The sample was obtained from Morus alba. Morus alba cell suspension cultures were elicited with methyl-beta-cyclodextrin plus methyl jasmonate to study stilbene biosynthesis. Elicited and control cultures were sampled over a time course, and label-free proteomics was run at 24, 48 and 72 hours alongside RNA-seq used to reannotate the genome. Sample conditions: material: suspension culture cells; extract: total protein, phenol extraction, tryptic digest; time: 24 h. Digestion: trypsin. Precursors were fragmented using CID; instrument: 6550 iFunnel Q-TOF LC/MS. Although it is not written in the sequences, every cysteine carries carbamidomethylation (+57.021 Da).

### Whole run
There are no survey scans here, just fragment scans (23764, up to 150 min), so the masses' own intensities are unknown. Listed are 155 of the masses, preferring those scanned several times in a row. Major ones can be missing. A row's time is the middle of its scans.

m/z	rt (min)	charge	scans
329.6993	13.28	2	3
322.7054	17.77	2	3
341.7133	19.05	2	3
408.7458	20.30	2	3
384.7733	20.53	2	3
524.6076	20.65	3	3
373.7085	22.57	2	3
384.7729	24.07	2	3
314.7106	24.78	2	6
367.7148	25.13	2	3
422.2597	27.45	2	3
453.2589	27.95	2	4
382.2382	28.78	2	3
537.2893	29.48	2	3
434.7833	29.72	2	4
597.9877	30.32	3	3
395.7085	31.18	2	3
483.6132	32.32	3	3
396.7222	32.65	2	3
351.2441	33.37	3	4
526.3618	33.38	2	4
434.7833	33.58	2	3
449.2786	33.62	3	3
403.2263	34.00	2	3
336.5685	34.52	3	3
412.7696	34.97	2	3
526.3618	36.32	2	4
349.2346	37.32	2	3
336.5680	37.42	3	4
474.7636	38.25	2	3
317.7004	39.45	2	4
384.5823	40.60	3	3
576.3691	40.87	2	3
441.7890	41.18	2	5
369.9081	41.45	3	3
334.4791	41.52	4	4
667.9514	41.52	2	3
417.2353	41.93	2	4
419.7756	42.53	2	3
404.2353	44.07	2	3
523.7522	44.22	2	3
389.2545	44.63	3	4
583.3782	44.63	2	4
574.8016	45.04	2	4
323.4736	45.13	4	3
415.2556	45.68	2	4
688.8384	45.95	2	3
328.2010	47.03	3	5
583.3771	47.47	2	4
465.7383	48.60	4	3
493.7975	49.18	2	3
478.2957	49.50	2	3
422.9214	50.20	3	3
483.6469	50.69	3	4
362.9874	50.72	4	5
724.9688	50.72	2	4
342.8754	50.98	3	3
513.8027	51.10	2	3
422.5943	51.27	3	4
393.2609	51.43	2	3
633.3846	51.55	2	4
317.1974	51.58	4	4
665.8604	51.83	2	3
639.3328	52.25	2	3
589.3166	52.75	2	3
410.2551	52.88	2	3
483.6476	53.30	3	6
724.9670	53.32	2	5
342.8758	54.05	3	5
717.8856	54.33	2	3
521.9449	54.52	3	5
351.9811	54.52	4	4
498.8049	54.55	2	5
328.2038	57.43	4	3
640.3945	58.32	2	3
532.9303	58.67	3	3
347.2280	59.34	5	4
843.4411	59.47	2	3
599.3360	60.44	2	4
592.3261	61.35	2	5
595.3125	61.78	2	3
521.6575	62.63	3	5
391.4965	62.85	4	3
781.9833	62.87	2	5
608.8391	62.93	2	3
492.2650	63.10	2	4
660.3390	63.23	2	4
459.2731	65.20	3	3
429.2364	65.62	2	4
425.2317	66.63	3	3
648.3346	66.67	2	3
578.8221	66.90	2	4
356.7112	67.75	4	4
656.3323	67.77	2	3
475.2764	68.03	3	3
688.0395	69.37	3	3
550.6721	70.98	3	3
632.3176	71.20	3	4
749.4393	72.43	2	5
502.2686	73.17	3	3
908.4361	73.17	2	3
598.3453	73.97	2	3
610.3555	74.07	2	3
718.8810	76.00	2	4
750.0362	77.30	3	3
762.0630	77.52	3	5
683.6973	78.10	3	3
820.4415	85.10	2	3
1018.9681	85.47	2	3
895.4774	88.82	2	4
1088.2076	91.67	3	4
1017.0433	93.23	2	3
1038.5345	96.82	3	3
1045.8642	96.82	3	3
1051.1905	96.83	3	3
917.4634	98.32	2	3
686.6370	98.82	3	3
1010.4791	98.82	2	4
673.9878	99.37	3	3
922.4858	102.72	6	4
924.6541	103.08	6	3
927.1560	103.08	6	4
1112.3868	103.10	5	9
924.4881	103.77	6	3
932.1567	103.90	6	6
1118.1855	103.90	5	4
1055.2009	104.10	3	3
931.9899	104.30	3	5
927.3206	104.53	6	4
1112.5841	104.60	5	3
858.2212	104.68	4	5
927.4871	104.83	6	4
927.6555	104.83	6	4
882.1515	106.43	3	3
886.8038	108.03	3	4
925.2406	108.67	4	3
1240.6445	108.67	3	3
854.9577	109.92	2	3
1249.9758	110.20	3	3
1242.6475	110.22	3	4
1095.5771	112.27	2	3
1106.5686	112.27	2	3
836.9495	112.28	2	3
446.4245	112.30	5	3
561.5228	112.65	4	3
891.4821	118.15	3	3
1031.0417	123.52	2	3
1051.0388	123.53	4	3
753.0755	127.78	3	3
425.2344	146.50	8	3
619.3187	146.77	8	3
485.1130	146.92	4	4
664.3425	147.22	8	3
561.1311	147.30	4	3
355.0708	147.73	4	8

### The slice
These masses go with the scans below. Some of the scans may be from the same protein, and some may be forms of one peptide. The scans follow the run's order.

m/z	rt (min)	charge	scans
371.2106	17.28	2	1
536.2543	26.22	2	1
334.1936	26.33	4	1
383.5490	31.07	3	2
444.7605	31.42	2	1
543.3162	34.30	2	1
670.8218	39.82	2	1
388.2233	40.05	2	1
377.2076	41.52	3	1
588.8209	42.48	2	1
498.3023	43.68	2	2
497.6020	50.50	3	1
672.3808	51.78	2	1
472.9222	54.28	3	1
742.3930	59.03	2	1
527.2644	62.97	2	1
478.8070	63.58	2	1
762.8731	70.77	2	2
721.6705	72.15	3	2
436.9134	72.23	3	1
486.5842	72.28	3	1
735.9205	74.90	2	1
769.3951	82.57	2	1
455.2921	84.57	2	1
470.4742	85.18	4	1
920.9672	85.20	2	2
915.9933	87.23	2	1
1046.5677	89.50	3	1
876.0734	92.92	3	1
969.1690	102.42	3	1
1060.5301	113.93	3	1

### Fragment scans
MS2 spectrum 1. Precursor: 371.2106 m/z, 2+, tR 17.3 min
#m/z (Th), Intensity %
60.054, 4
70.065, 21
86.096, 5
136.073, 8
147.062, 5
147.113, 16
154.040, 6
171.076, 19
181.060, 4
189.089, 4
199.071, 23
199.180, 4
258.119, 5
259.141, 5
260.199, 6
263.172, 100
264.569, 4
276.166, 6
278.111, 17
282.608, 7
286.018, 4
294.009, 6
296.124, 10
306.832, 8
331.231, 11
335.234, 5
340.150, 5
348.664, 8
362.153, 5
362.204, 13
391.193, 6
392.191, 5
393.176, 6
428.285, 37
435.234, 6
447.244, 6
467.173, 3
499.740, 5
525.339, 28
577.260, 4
Ion assignments:
263.172,y5++
428.285,y4+
525.339,y5+
199.071,b2-H2O+
70.065,imm P
147.113,y1+
362.204,parent-H2O++
331.231,y3+
296.124,b3-H2O+
260.199,y2+
393.176,b4-H2O+
86.096,imm L/I
189.089,a2+
Proposed sequence: ESPPALK
Confidence: near certain

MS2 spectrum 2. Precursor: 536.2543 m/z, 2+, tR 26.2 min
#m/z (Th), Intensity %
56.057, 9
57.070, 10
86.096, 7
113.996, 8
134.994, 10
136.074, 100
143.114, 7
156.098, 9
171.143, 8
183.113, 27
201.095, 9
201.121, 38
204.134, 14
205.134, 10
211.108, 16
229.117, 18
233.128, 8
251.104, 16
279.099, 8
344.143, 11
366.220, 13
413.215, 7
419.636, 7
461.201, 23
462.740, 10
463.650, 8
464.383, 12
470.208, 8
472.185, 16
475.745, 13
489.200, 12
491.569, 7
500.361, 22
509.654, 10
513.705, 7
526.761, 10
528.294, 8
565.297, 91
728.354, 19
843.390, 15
Ion assignments:
136.074,imm Y
565.297,y5+
201.121,a2+
728.354,y6+
229.117,b2+
211.108,b2-H2O+
843.390,y7+
204.134,y2+
489.200,b4-H2O+
344.143,b3+
279.099,int(DY)
Proposed sequence: EVDYPYTGK
Confidence: near certain

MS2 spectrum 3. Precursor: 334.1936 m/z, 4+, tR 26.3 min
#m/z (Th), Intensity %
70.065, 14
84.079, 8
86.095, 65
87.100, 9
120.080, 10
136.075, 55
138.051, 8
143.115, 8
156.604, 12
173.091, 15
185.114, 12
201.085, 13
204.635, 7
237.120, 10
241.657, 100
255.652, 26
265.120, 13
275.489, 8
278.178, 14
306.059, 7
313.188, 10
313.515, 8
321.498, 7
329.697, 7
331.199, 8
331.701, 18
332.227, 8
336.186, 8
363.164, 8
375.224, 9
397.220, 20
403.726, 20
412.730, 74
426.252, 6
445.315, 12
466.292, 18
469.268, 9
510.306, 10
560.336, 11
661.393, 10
Ion assignments:
412.730,y7++
86.095,imm L/I
136.075,imm Y
255.652,b6++
403.726,y7-H2O++
397.220,b5+
70.065,imm P
265.120,int(YT)
445.315,y4+
560.336,y5+
661.393,y6+
510.306,b6+
313.188,y8+++
87.100,imm L/I isotope
469.268,y8++
331.199,y6++
275.489,y7+++
332.227,y3+
426.252,y12+++
Proposed sequence: GKGPGLYTDIGKK
Confidence: near certain

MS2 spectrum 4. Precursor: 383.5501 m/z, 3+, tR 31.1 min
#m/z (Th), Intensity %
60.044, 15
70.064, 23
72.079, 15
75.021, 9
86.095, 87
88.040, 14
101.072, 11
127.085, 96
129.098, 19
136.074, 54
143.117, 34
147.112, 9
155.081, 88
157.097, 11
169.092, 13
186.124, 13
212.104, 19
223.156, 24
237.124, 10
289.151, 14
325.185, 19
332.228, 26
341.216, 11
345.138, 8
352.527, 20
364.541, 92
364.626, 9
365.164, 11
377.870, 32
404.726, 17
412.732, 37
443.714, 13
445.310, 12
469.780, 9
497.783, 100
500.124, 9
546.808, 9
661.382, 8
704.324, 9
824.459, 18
Relative to scan 3, the neutral mass is about 185.12 Da lighter. The peaks in common include that scan's y3+, y4+, y6+ and y7++. Moved by the same mass, divided by the ion's charge: that scan's b5+ to 212.104 (b3+ here), b6+ to 325.185 (b4+ here), y12+++ to 364.541 (y10+++ here).
Ion assignments:
497.783,y9++
127.085,a2+
364.541,y10+++
155.081,b2+
86.095,imm L/I
136.074,imm Y
412.732,y7++
377.870,parent-NH3+++
332.228,y3+
223.156,y4++
70.064,imm P
325.185,b4+
212.104,b3+
824.459,y7+
88.040,imm D
186.124,int(GK)
445.310,y4+
147.112,y1+
704.324,b7+
661.382,y6+
Proposed sequence: GPGLYTDIGKK
Confidence: near certain

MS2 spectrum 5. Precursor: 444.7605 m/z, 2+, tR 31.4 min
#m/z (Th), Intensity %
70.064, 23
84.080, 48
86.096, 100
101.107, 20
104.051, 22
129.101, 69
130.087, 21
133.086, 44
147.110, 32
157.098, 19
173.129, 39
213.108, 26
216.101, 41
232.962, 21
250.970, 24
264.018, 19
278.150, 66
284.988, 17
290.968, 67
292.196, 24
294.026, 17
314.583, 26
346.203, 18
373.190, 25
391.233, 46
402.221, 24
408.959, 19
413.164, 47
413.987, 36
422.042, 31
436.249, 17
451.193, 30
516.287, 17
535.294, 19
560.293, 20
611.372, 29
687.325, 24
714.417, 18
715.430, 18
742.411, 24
Ion assignments:
86.096,imm L/I
129.101,y1-H2O+
278.150,y2+
84.080,imm K-NH3
391.233,y3+
147.110,y1+
611.372,b5+
742.411,b6+
70.064,imm P
104.051,imm M
130.087,y1-NH3+
101.107,imm K
436.249,parent-NH3++
Proposed sequence: MRPILMK
Confidence: very likely

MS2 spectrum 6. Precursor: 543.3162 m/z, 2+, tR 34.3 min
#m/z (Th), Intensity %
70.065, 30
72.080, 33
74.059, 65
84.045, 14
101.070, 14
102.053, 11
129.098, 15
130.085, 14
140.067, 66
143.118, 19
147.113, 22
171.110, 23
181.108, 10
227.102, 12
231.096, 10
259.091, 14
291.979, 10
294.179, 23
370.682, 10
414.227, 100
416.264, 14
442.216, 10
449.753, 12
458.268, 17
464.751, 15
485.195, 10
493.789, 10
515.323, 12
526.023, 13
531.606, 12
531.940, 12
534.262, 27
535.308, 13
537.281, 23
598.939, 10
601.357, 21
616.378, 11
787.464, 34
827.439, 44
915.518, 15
Ion assignments:
787.464,y8+
72.080,imm V
171.110,b2+
147.113,y1+
601.357,y6+
143.118,a2+
458.268,y9++
915.518,y9+
101.070,imm Q
130.085,y1-NH3+
84.045,imm Q-NH3
449.753,y9-NH3++
493.789,y10++
Proposed sequence: VAQSVNLAGVK
Confidence: very likely

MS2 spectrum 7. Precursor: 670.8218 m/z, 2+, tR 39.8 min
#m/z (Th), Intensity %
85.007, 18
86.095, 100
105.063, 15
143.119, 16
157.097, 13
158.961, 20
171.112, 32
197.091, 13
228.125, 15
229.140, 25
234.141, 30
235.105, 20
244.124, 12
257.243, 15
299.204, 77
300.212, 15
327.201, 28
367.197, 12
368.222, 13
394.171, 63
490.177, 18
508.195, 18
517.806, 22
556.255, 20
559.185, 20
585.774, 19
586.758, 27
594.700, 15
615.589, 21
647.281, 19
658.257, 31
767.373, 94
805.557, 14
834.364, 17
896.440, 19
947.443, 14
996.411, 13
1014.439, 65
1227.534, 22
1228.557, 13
Ion assignments:
86.095,imm L/I
767.373,y6+
1014.439,y8+
394.171,y3+
171.112,b2+
234.141,y2+
327.201,b4+
1227.534,y11+
556.255,b6-H2O+
585.774,y10++
143.119,a2+
996.411,y8-H2O+
157.097,int(GV)
Proposed sequence: IGGVSCPYICSK
Confidence: near certain

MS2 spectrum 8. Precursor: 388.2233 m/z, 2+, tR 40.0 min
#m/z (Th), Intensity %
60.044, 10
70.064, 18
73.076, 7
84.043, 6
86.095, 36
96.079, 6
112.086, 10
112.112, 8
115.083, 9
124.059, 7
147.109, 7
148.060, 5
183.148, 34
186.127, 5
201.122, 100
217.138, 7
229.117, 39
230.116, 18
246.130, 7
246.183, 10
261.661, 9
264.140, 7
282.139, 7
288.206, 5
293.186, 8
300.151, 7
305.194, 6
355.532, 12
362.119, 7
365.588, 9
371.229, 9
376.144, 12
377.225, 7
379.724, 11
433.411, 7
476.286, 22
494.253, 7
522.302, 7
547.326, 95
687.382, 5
Ion assignments:
201.122,a2+
547.326,y5+
229.117,b2+
86.095,imm L/I
476.286,y4+
246.183,y2+
282.139,b3-H2O+
377.225,y3+
300.151,b3+
Proposed sequence: DLAVMVK
Confidence: likely

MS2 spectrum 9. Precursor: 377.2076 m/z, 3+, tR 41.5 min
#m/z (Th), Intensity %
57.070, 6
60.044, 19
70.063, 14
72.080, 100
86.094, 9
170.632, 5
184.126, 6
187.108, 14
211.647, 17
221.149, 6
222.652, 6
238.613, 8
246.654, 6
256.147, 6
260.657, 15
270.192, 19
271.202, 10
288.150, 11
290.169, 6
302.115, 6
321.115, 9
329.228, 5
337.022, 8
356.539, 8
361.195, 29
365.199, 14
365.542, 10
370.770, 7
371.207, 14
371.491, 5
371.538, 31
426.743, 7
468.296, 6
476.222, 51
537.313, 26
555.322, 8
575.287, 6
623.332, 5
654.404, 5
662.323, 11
Ion assignments:
72.080,imm V
476.222,y3+
371.538,parent-NH3+++
361.195,y2+
537.313,b5-H2O+
270.192,b2+
60.044,imm S
187.108,int(SV)
70.063,imm P
371.207,parent-H2O+++
288.150,y4++
662.323,y5+
86.094,imm L/I
238.613,y3++
555.322,b5+
302.115,int(DW)
575.287,y4+
468.296,b4+
184.126,b3++
654.404,b6+
Proposed sequence: RLPTSVDWR
Confidence: very likely

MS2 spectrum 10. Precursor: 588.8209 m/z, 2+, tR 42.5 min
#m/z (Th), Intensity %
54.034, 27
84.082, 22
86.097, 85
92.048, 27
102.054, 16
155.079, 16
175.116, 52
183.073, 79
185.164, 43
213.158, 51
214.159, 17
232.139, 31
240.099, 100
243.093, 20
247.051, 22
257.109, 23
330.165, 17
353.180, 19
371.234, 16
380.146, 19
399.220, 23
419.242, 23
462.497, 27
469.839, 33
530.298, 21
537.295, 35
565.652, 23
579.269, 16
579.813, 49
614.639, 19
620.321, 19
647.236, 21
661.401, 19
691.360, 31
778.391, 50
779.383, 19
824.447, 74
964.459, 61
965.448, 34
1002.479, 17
Ion assignments: nothing assigned
Proposed sequence: no reliable match

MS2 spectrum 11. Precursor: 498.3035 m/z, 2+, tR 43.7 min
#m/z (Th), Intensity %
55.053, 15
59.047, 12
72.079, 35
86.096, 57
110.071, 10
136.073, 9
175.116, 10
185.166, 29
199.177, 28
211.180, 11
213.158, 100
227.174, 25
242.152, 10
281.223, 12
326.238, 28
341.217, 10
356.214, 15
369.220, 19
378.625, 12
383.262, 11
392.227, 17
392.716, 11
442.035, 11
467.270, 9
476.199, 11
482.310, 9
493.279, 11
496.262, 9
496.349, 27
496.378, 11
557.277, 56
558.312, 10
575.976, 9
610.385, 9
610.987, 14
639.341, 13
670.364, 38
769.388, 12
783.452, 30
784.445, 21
Ion assignments:
213.158,b2+
86.096,imm L/I
557.277,y6+
670.364,y7+
72.079,imm V
783.452,y8+
185.166,a2+
326.238,b3+
496.349,b5+
227.174,int(LI)
392.227,y8++
341.217,int(ILGG)
175.116,y1+
610.385,b7+
Proposed sequence: VLILGGGPNR
Confidence: near certain

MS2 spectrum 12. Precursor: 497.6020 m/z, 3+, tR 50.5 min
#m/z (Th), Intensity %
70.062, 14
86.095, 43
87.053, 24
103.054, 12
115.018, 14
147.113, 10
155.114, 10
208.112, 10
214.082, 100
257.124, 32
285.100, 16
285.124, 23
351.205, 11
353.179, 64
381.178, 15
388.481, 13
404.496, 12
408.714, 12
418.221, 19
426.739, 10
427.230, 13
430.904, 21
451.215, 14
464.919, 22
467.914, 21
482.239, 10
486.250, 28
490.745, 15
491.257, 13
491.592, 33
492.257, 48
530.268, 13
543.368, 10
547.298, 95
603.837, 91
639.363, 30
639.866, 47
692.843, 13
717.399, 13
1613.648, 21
Ion assignments: nothing assigned
Proposed sequence: no confident match

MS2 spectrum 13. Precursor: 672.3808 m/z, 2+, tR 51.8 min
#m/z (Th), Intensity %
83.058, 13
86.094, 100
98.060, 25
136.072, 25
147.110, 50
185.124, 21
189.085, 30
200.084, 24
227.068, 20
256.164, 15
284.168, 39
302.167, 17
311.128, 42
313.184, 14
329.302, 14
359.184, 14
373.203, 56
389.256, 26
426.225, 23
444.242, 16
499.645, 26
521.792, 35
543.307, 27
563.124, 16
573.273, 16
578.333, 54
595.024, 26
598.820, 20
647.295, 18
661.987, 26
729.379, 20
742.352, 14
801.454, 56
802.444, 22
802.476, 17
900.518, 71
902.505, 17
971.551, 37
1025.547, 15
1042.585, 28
Ion assignments:
86.094,imm L/I
900.518,y8+
373.203,b4+
801.454,y7+
578.333,y11++
147.110,y1+
971.551,y9+
521.792,y10++
189.085,b2+
1042.585,y10+
543.307,b6+
426.225,b5-H2O+
185.124,int(IA)
729.379,b8+
302.167,b3+
444.242,b5+
1025.547,y10-NH3+
256.164,int(IAA)
Proposed sequence: STIAAVEGINQIK
Confidence: near certain

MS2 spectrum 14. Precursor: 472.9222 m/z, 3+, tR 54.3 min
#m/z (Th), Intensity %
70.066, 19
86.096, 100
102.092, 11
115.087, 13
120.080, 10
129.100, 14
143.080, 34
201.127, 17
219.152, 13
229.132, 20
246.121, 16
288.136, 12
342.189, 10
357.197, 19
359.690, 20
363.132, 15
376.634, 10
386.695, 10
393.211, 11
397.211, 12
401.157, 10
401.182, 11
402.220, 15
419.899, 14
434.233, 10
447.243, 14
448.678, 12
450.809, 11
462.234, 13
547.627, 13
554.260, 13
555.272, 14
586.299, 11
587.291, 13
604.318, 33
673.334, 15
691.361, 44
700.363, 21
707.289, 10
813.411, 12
Ion assignments: nothing assigned
Proposed sequence: no reliable match

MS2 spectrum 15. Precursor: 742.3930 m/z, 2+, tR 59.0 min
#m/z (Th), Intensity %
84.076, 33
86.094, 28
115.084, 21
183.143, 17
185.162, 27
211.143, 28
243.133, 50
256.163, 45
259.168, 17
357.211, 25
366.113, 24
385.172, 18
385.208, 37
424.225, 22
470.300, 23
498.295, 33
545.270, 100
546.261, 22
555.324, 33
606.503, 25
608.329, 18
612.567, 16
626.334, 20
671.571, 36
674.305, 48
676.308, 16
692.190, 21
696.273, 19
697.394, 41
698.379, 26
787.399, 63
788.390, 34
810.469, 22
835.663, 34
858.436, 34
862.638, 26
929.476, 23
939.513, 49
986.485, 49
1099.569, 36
Ion assignments:
545.270,y5+
787.399,y7+
243.133,int(LE)
986.485,y10+
939.513,b10+
674.305,y6+
256.163,b3+
697.394,b8+
385.208,b4+
1099.569,y11+
858.436,y8+
555.324,b6+
498.295,b5+
86.094,imm L/I
357.211,a4+
470.300,a5+
929.476,y9+
810.469,b9+
608.329,b7-H2O+
Proposed sequence: AALELGAALEPGDTR
Confidence: near certain

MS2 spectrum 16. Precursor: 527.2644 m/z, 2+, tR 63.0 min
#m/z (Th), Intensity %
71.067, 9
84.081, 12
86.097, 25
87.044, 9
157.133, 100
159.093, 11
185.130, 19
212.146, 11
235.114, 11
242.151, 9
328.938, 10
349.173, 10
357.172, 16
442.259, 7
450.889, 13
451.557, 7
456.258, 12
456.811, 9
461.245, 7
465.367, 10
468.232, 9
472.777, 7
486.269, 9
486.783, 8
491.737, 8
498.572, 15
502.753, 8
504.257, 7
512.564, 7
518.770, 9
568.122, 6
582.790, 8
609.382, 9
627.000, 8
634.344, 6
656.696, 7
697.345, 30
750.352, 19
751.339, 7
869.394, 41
Ion assignments:
157.133,a2+
869.394,y7+
697.345,y5+
86.097,imm L/I
185.130,b2+
357.172,b4+
349.173,y5++
242.151,b3+
491.737,y8++
Proposed sequence: AIGDPMFFR
Confidence: very likely

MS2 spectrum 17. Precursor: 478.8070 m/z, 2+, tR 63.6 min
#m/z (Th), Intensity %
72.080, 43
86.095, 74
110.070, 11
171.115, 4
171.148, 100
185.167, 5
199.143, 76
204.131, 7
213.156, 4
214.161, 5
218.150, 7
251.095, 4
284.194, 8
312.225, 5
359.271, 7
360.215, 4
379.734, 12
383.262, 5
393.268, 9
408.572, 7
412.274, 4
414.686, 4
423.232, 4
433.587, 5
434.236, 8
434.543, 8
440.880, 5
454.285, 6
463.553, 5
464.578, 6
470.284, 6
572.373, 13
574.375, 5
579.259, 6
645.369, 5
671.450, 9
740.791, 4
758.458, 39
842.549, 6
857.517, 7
Ion assignments:
171.148,a2+
199.143,b2+
86.095,imm L/I
72.080,imm V
758.458,y6+
379.734,y6++
218.150,y2+
857.517,y7+
470.284,parent-NH3++
645.369,y5+
312.225,b3+
Proposed sequence: VVLWQLAK
Confidence: likely

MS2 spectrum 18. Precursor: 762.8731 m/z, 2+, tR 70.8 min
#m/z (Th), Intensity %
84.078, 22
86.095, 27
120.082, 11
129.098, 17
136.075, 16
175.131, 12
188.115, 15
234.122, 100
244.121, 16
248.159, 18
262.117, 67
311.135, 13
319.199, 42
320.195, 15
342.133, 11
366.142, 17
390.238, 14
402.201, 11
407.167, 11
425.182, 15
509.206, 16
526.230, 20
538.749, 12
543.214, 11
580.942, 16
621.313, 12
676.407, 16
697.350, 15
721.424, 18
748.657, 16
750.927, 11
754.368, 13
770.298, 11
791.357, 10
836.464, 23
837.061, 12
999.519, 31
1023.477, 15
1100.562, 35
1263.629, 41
Ion assignments:
234.122,a2+
262.117,b2+
319.199,y3+
1263.629,y11+
1100.562,y10+
999.519,y9+
86.095,imm L/I
836.464,y8+
526.230,b4+
721.424,y7+
248.159,y2+
136.075,imm Y
509.206,b4-NH3+
425.182,b3+
697.350,y12-NH3++
390.238,y4+
754.368,parent-NH3++
407.167,b3-H2O+
120.082,imm F
Proposed sequence: NFYTYDAFIAATK
Confidence: near certain

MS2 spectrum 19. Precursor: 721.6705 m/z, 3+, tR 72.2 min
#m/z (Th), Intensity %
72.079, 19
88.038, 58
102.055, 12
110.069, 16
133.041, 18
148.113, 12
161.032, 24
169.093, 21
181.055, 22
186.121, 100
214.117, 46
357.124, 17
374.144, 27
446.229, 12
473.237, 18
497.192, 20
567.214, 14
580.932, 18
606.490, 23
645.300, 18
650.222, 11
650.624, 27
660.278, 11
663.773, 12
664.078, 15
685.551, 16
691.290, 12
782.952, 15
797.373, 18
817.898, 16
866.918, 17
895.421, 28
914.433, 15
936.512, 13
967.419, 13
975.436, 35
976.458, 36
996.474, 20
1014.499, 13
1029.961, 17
Ion assignments:
186.121,a2+
88.038,imm D
214.117,b2+
975.436,y18++
895.421,y17++
374.144,b3+
650.624,y18+++
996.474,y9-NH3+
72.079,imm V
133.041,imm C(cam)
866.918,y16++
357.124,b3-NH3+
110.069,imm H
914.433,y8+
102.055,imm E
Proposed sequence: NVCGVDSMVSTVAALHMEDK
Confidence: toss-up

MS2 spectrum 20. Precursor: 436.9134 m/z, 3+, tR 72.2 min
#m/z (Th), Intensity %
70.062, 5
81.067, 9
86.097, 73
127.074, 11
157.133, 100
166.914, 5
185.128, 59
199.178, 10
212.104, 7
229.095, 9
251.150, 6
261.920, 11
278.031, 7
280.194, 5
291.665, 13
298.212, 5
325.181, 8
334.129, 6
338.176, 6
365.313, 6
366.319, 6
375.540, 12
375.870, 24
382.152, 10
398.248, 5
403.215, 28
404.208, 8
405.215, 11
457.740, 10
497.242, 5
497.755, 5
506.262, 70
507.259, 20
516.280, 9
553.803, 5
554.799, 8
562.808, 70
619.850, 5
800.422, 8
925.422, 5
Ion assignments:
157.133,a2+
86.097,imm L/I
506.262,y8++
562.808,y9++
185.128,b2+
403.215,y3+
375.540,y9+++
457.740,y7++
800.422,y6+
212.104,int(PN)
251.150,int(HL)
298.212,b3+
Proposed sequence: AIIPNFHLPMR
Confidence: near certain

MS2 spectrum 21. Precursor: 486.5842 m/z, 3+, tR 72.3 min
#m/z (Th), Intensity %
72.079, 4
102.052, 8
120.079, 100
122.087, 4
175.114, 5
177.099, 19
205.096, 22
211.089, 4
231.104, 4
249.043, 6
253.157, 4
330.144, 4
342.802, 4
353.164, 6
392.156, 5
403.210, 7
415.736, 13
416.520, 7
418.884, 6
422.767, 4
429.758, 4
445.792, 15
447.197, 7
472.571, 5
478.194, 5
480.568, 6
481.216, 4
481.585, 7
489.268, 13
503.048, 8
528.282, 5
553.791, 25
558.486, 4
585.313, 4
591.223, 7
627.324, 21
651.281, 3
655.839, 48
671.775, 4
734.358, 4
Ion assignments:
120.079,imm F
655.839,y11++
553.791,y9++
205.096,b2+
627.324,y10++
489.268,y8++
415.736,y7++
403.210,y3+
Proposed sequence: FGFEFGTLRPMR
Confidence: near certain

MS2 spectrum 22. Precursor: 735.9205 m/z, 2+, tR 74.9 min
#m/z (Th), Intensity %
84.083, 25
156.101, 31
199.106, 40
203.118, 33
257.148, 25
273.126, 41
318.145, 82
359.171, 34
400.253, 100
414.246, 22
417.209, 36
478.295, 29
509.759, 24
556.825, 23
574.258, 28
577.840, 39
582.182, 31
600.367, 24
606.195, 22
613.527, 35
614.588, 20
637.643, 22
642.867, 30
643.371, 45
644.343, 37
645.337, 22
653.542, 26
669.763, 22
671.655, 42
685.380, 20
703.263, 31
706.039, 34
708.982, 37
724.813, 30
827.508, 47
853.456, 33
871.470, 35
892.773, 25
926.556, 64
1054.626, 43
Ion assignments:
400.253,y4+
318.145,b3+
926.556,y10+
827.508,y9+
643.371,y13++ isotope
1054.626,y11+
644.343,b6+
417.209,b4+
871.470,b9+
359.171,int(MVQ)
853.456,b9-H2O+
642.867,y13++
600.367,y6+
414.246,y9++
Proposed sequence: SVMVQVGGLSLPVGK
Confidence: near certain

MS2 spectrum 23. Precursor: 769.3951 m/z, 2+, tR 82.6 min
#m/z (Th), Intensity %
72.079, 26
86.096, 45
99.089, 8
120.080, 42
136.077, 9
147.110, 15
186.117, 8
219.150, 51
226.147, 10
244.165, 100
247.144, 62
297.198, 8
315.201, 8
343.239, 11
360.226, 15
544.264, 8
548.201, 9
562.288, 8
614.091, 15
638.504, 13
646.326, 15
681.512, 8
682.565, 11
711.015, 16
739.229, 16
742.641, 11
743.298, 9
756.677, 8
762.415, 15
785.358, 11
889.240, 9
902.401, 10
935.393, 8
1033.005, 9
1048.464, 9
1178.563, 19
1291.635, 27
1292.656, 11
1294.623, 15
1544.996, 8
Ion assignments:
244.165,y2+
247.144,b2+
219.150,a2+
86.096,imm L/I
120.080,imm F
1291.635,y11+
72.079,imm V
1178.563,y10+
646.326,y11++
360.226,b3+
1294.623,b11+
343.239,y3+
562.288,b5+
Proposed sequence: VFISDEFDELVPK
Confidence: very likely

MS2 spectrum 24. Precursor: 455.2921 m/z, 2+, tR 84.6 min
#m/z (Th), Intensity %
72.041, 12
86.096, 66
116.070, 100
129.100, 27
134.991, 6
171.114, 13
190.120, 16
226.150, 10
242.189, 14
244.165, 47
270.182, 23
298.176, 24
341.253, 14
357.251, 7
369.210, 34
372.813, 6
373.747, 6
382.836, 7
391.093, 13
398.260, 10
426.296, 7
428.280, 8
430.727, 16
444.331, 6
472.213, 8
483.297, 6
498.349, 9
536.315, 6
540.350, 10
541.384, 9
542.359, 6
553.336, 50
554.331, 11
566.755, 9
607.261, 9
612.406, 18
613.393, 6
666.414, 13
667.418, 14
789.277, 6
Ion assignments:
116.070,y1+
86.096,imm L/I
553.336,b6+
244.165,y2+
369.210,b4+
298.176,b3+
270.182,a3+
612.406,y6+
171.114,int(GL)
666.414,b7+
428.280,y4+
357.251,y3+
Proposed sequence: [Formyl]-VGLALALKP
Confidence: very likely

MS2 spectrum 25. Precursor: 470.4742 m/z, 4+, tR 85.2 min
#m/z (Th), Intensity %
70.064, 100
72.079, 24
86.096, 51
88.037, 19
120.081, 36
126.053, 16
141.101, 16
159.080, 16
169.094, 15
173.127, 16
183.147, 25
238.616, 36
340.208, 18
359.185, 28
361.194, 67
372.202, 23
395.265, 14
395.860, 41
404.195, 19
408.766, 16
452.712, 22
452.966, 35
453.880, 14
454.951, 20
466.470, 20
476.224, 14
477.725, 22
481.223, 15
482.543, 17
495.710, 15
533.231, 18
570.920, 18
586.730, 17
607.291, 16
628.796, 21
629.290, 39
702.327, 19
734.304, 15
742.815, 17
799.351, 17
Ion assignments:
70.064,imm P
361.194,y2+
86.096,imm L/I
120.081,imm F
238.616,y3++
452.966,y15++++ isotope
452.712,y15++++
799.351,y13++
586.730,y9++
742.815,y12++
141.101,a2+
169.094,b2+
734.304,y12-NH3++
476.224,y3+
395.265,b4+
Proposed sequence: APILPTNDLPADFDWR with a calcium ion in place of two protons (+37.947 Da) (unlocalised)
Confidence: long shot

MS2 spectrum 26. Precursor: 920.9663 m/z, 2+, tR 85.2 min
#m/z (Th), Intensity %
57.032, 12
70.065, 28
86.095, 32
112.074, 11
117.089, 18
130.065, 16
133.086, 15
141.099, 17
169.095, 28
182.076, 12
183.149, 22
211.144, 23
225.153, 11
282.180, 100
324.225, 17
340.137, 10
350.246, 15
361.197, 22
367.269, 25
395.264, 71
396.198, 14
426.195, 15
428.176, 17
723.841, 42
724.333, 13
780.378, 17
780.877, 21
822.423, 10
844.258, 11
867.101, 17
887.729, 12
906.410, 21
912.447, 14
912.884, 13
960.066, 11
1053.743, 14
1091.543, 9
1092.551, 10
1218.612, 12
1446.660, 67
Ion assignments:
282.180,b3+
395.264,b4+
1446.660,y12+
723.841,y12++
86.095,imm L/I
169.095,b2+
70.065,imm P
367.269,a4+
211.144,int(PI)
183.149,int(PI-CO)
361.197,y2+
780.877,y13++ isotope
906.410,y7+
780.378,y13++
324.225,int(PIL)
428.176,int(PTND)
912.447,parent-NH3++
822.423,b8+
Proposed sequence: APILPTNDLPADFDWR
Confidence: very likely

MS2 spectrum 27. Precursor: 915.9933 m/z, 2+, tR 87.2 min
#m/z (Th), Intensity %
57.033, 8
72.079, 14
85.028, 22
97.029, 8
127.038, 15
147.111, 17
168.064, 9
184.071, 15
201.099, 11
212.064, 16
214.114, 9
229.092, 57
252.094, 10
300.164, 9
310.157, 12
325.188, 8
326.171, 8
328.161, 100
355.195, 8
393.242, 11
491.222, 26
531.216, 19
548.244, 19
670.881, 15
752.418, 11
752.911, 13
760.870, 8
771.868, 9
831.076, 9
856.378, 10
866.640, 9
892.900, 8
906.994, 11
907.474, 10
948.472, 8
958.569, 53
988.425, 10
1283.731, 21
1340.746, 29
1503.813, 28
Ion assignments:
328.161,b3+
229.092,b2+
958.569,y8+
1340.746,y12+
1503.813,y13+
491.222,b4+
1283.731,y11+
548.244,b5+
531.216,b5-NH3+
147.111,y1+
212.064,b2-NH3+
670.881,y12++
72.079,imm V
201.099,a2+
752.418,y13++
856.378,b8-NH3+
907.474,parent-NH3++
300.164,a3+
326.171,int(PDI)
325.188,int(IPN)
Proposed sequence: NNVYGPDIPNLQLFVK
Confidence: very likely

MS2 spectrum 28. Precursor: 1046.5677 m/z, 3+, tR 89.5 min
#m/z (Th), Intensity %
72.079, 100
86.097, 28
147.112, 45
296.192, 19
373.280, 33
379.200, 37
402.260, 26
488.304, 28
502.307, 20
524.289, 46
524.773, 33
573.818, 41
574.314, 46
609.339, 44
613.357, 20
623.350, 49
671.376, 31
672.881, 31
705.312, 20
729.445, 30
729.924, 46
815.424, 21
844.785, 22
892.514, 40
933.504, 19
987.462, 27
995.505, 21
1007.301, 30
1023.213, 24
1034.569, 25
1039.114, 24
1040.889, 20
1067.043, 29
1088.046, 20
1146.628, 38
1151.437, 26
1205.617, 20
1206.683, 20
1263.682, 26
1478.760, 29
Ion assignments:
72.079,imm V
623.350,b12++
524.289,b10++
147.112,y1+
573.818,b11++
892.514,y7+
1146.628,b11+
379.200,b3+
373.280,y3+
672.881,b13++
729.445,y6+
1067.043,b21++
1478.760,y13+
86.097,imm L/I
488.304,y4+
1263.682,y11+
1040.889,parent-NH3+++
1206.683,y10+
933.504,b9+
Proposed sequence: LQHLVGDGINVVVIDSSQGNSIYQIDLIK
Confidence: near certain

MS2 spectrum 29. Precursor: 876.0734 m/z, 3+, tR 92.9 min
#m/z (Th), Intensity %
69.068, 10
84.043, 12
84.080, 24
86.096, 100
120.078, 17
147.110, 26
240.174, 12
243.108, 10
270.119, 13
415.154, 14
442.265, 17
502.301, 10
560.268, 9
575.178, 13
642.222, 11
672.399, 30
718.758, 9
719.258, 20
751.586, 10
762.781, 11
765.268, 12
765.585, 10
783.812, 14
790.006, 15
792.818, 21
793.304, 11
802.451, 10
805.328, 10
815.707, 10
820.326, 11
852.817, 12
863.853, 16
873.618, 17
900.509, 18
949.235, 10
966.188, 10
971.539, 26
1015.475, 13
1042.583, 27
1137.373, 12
Against scan 13, the neutral mass is about 1282.45 Da heavier. Shared peaks include scan 13's y1+, y8+, y9+ and y10+.
Ion assignments:
86.096,imm L/I
672.399,y6+
1042.583,y10+
147.110,y1+
971.539,y9+
84.080,imm K-NH3
900.509,y8+
120.078,imm F
415.154,b4+
575.178,b5+
84.043,imm E-H2O
502.301,y4+
Proposed sequence: DQGNCGSCWAFSTIAAVEGINQIK
Confidence: very likely

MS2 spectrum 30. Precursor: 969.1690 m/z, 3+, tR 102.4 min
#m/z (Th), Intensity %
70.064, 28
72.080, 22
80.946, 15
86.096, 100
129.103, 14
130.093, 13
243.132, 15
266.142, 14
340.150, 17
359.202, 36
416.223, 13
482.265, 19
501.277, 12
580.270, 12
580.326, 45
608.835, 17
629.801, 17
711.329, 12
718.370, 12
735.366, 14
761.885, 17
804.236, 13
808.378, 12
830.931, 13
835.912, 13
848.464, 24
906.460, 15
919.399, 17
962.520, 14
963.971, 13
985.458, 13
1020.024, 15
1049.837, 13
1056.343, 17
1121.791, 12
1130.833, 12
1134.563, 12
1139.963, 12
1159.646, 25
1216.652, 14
Ion assignments:
86.096,imm L/I
580.326,y10++
359.202,y3+
70.064,imm P
1159.646,y10+
848.464,y7+
72.080,imm V
608.835,y11++
1216.652,y11+
735.366,y6+
416.223,y7-NH3++
963.971,b19-H2O++
Proposed sequence: TSLDGLVSHFDSVISMGPTIIYNVPSR
Confidence: toss-up

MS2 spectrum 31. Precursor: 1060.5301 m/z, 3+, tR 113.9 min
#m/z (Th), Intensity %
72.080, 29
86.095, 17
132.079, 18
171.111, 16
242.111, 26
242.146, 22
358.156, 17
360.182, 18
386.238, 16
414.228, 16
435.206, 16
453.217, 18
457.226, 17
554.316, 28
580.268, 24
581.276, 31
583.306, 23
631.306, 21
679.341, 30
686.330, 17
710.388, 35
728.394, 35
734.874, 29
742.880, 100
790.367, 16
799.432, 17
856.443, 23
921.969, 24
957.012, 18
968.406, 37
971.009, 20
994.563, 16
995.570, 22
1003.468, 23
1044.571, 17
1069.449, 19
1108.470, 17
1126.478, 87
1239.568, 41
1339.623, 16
Ion assignments:
1126.478,y9+
1239.568,y10+
968.406,y7+
710.388,b9-H2O+
728.394,b9+
679.341,y5+
72.080,imm V
580.268,y4+
856.443,b10+
242.146,b3+
1069.449,y8+
86.095,imm L/I
457.226,int(IDEV)
1108.470,y9-H2O+
358.156,int(IDE)
386.238,a5+
414.228,b5+
171.111,b2+
790.367,y6-H2O+
Proposed sequence: VAAATGGTVQTSVNNIIDEVLGTCEVFEER
Confidence: very likely

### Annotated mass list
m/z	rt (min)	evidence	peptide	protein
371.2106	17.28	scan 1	ESPPALK	alpha-D-xyloside xylohydrolase (W9SB70)
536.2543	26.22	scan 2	EVDYPYTGK	Cysteine proteinase 15A (W9S1N3)
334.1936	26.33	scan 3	GKGPGLYTDIGKK	Mitochondrial outer membrane protein porin of 34 kDa (W9QZM5)
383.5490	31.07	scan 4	GPGLYTDIGKK	Mitochondrial outer membrane protein porin of 34 kDa (W9QZM5)
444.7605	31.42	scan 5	MRPILMK	Eukaryotic translation initiation factor 3 subunit I (W9SJS4)
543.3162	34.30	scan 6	VAQSVNLAGVK	4-hydroxy-tetrahydrodipicolinate synthase (W9QS36)
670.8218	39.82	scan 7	IGGVSCPYICSK	Cysteine proteinase 15A (W9S1N3)
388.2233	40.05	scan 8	DLAVMVK (uncertain)	Inosine-5'-monophosphate dehydrogenase (W9RD41), if the peptide is right
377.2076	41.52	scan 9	RLPTSVDWR	Vignain (W9RJW0)
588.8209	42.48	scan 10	unlabelled	-
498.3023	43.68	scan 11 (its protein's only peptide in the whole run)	VLILGGGPNR	Carbamoyl phosphate synthase arginine-specific large chain, chloroplastic (W9RVZ0) (rests on one peptide)
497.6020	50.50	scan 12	unlabelled	-
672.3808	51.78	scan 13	STIAAVEGINQIK	Vignain (W9RJW0)
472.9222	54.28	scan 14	unlabelled	-
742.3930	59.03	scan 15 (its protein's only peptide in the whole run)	AALELGAALEPGDTR	Protein SGT1 homolog (W9S0A6) (rests on one peptide)
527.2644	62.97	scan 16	AIGDPMFFR	Heat shock 70 kDa protein 17 (W9SM97)
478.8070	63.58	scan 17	VVLWQLAK (uncertain)	Large ribosomal subunit protein uL4m (W9R977), if the peptide is right
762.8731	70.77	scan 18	NFYTYDAFIAATK	Endochitinase 1 (W9RW85)
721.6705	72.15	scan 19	NVCGVDSMVSTVAALHMEDK (uncertain)	Cysteine proteinase 15A (W9S1N3), if the peptide is right
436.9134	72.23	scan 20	AIIPNFHLPMR	4-hydroxy-tetrahydrodipicolinate synthase (W9QS36)
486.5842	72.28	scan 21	FGFEFGTLRPMR	Glutamate--cysteine ligase, chloroplastic (W9QH55)
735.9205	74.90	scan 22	SVMVQVGGLSLPVGK	alpha-D-xyloside xylohydrolase (W9SB70)
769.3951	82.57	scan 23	VFISDEFDELVPK	Endoplasmin homolog (W9SBY5)
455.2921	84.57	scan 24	[Formyl]-VGLALALKP	Mitochondrial outer membrane protein porin of 34 kDa (W9QZM5)
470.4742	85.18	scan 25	APILPTNDLPADFDWR + a calcium ion in place of two protons (+37.947 Da) (site open) (only a guess)	Cysteine proteinase 15A (W9S1N3), if the peptide is right
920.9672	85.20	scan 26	APILPTNDLPADFDWR	Cysteine proteinase 15A (W9S1N3)
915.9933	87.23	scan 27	NNVYGPDIPNLQLFVK	alpha-D-xyloside xylohydrolase (W9SB70)
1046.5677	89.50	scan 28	LQHLVGDGINVVVIDSSQGNSIYQIDLIK	Inosine-5'-monophosphate dehydrogenase (W9RD41)
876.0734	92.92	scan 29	DQGNCGSCWAFSTIAAVEGINQIK	Vignain (W9RJW0)
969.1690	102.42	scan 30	TSLDGLVSHFDSVISMGPTIIYNVPSR (uncertain)	4-hydroxy-tetrahydrodipicolinate synthase (W9QS36), if the peptide is right
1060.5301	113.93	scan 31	VAAATGGTVQTSVNNIIDEVLGTCEVFEER	T-complex protein 1 subunit eta (W9S7B2)

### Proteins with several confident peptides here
- Scans 1, 22 and 27: 3 peptides of alpha-D-xyloside xylohydrolase (L484_014667, W9SB70, Morus notabilis). These scans cover residues 61-76, 105-111 and 906-920 of its 932 residues.
- Scans 2, 7 and 26: 3 peptides of Cysteine proteinase 15A (L484_019413, W9S1N3, Morus notabilis). These scans cover residues 127-142, 227-235 and 286-297 of its 372 residues. Scans 19 and 25 may belong here too.
- Scans 3, 4 and 24: 3 peptides of Mitochondrial outer membrane protein porin of 34 kDa (L484_001516, W9QZM5, Morus notabilis). These scans cover residues 2-14 and 268-276 of its 276 residues.
- Scans 6 and 20: 2 peptides of 4-hydroxy-tetrahydrodipicolinate synthase (L484_022449, W9QS36, Morus notabilis). These scans cover residues 40-50 and 212-222 of its 365 residues. Scan 30 may belong here too.
- Scans 9, 13 and 29: 3 peptides of Vignain (L484_018940, W9RJW0, Morus notabilis). These scans cover residues 127-135 and 145-168 of its 362 residues.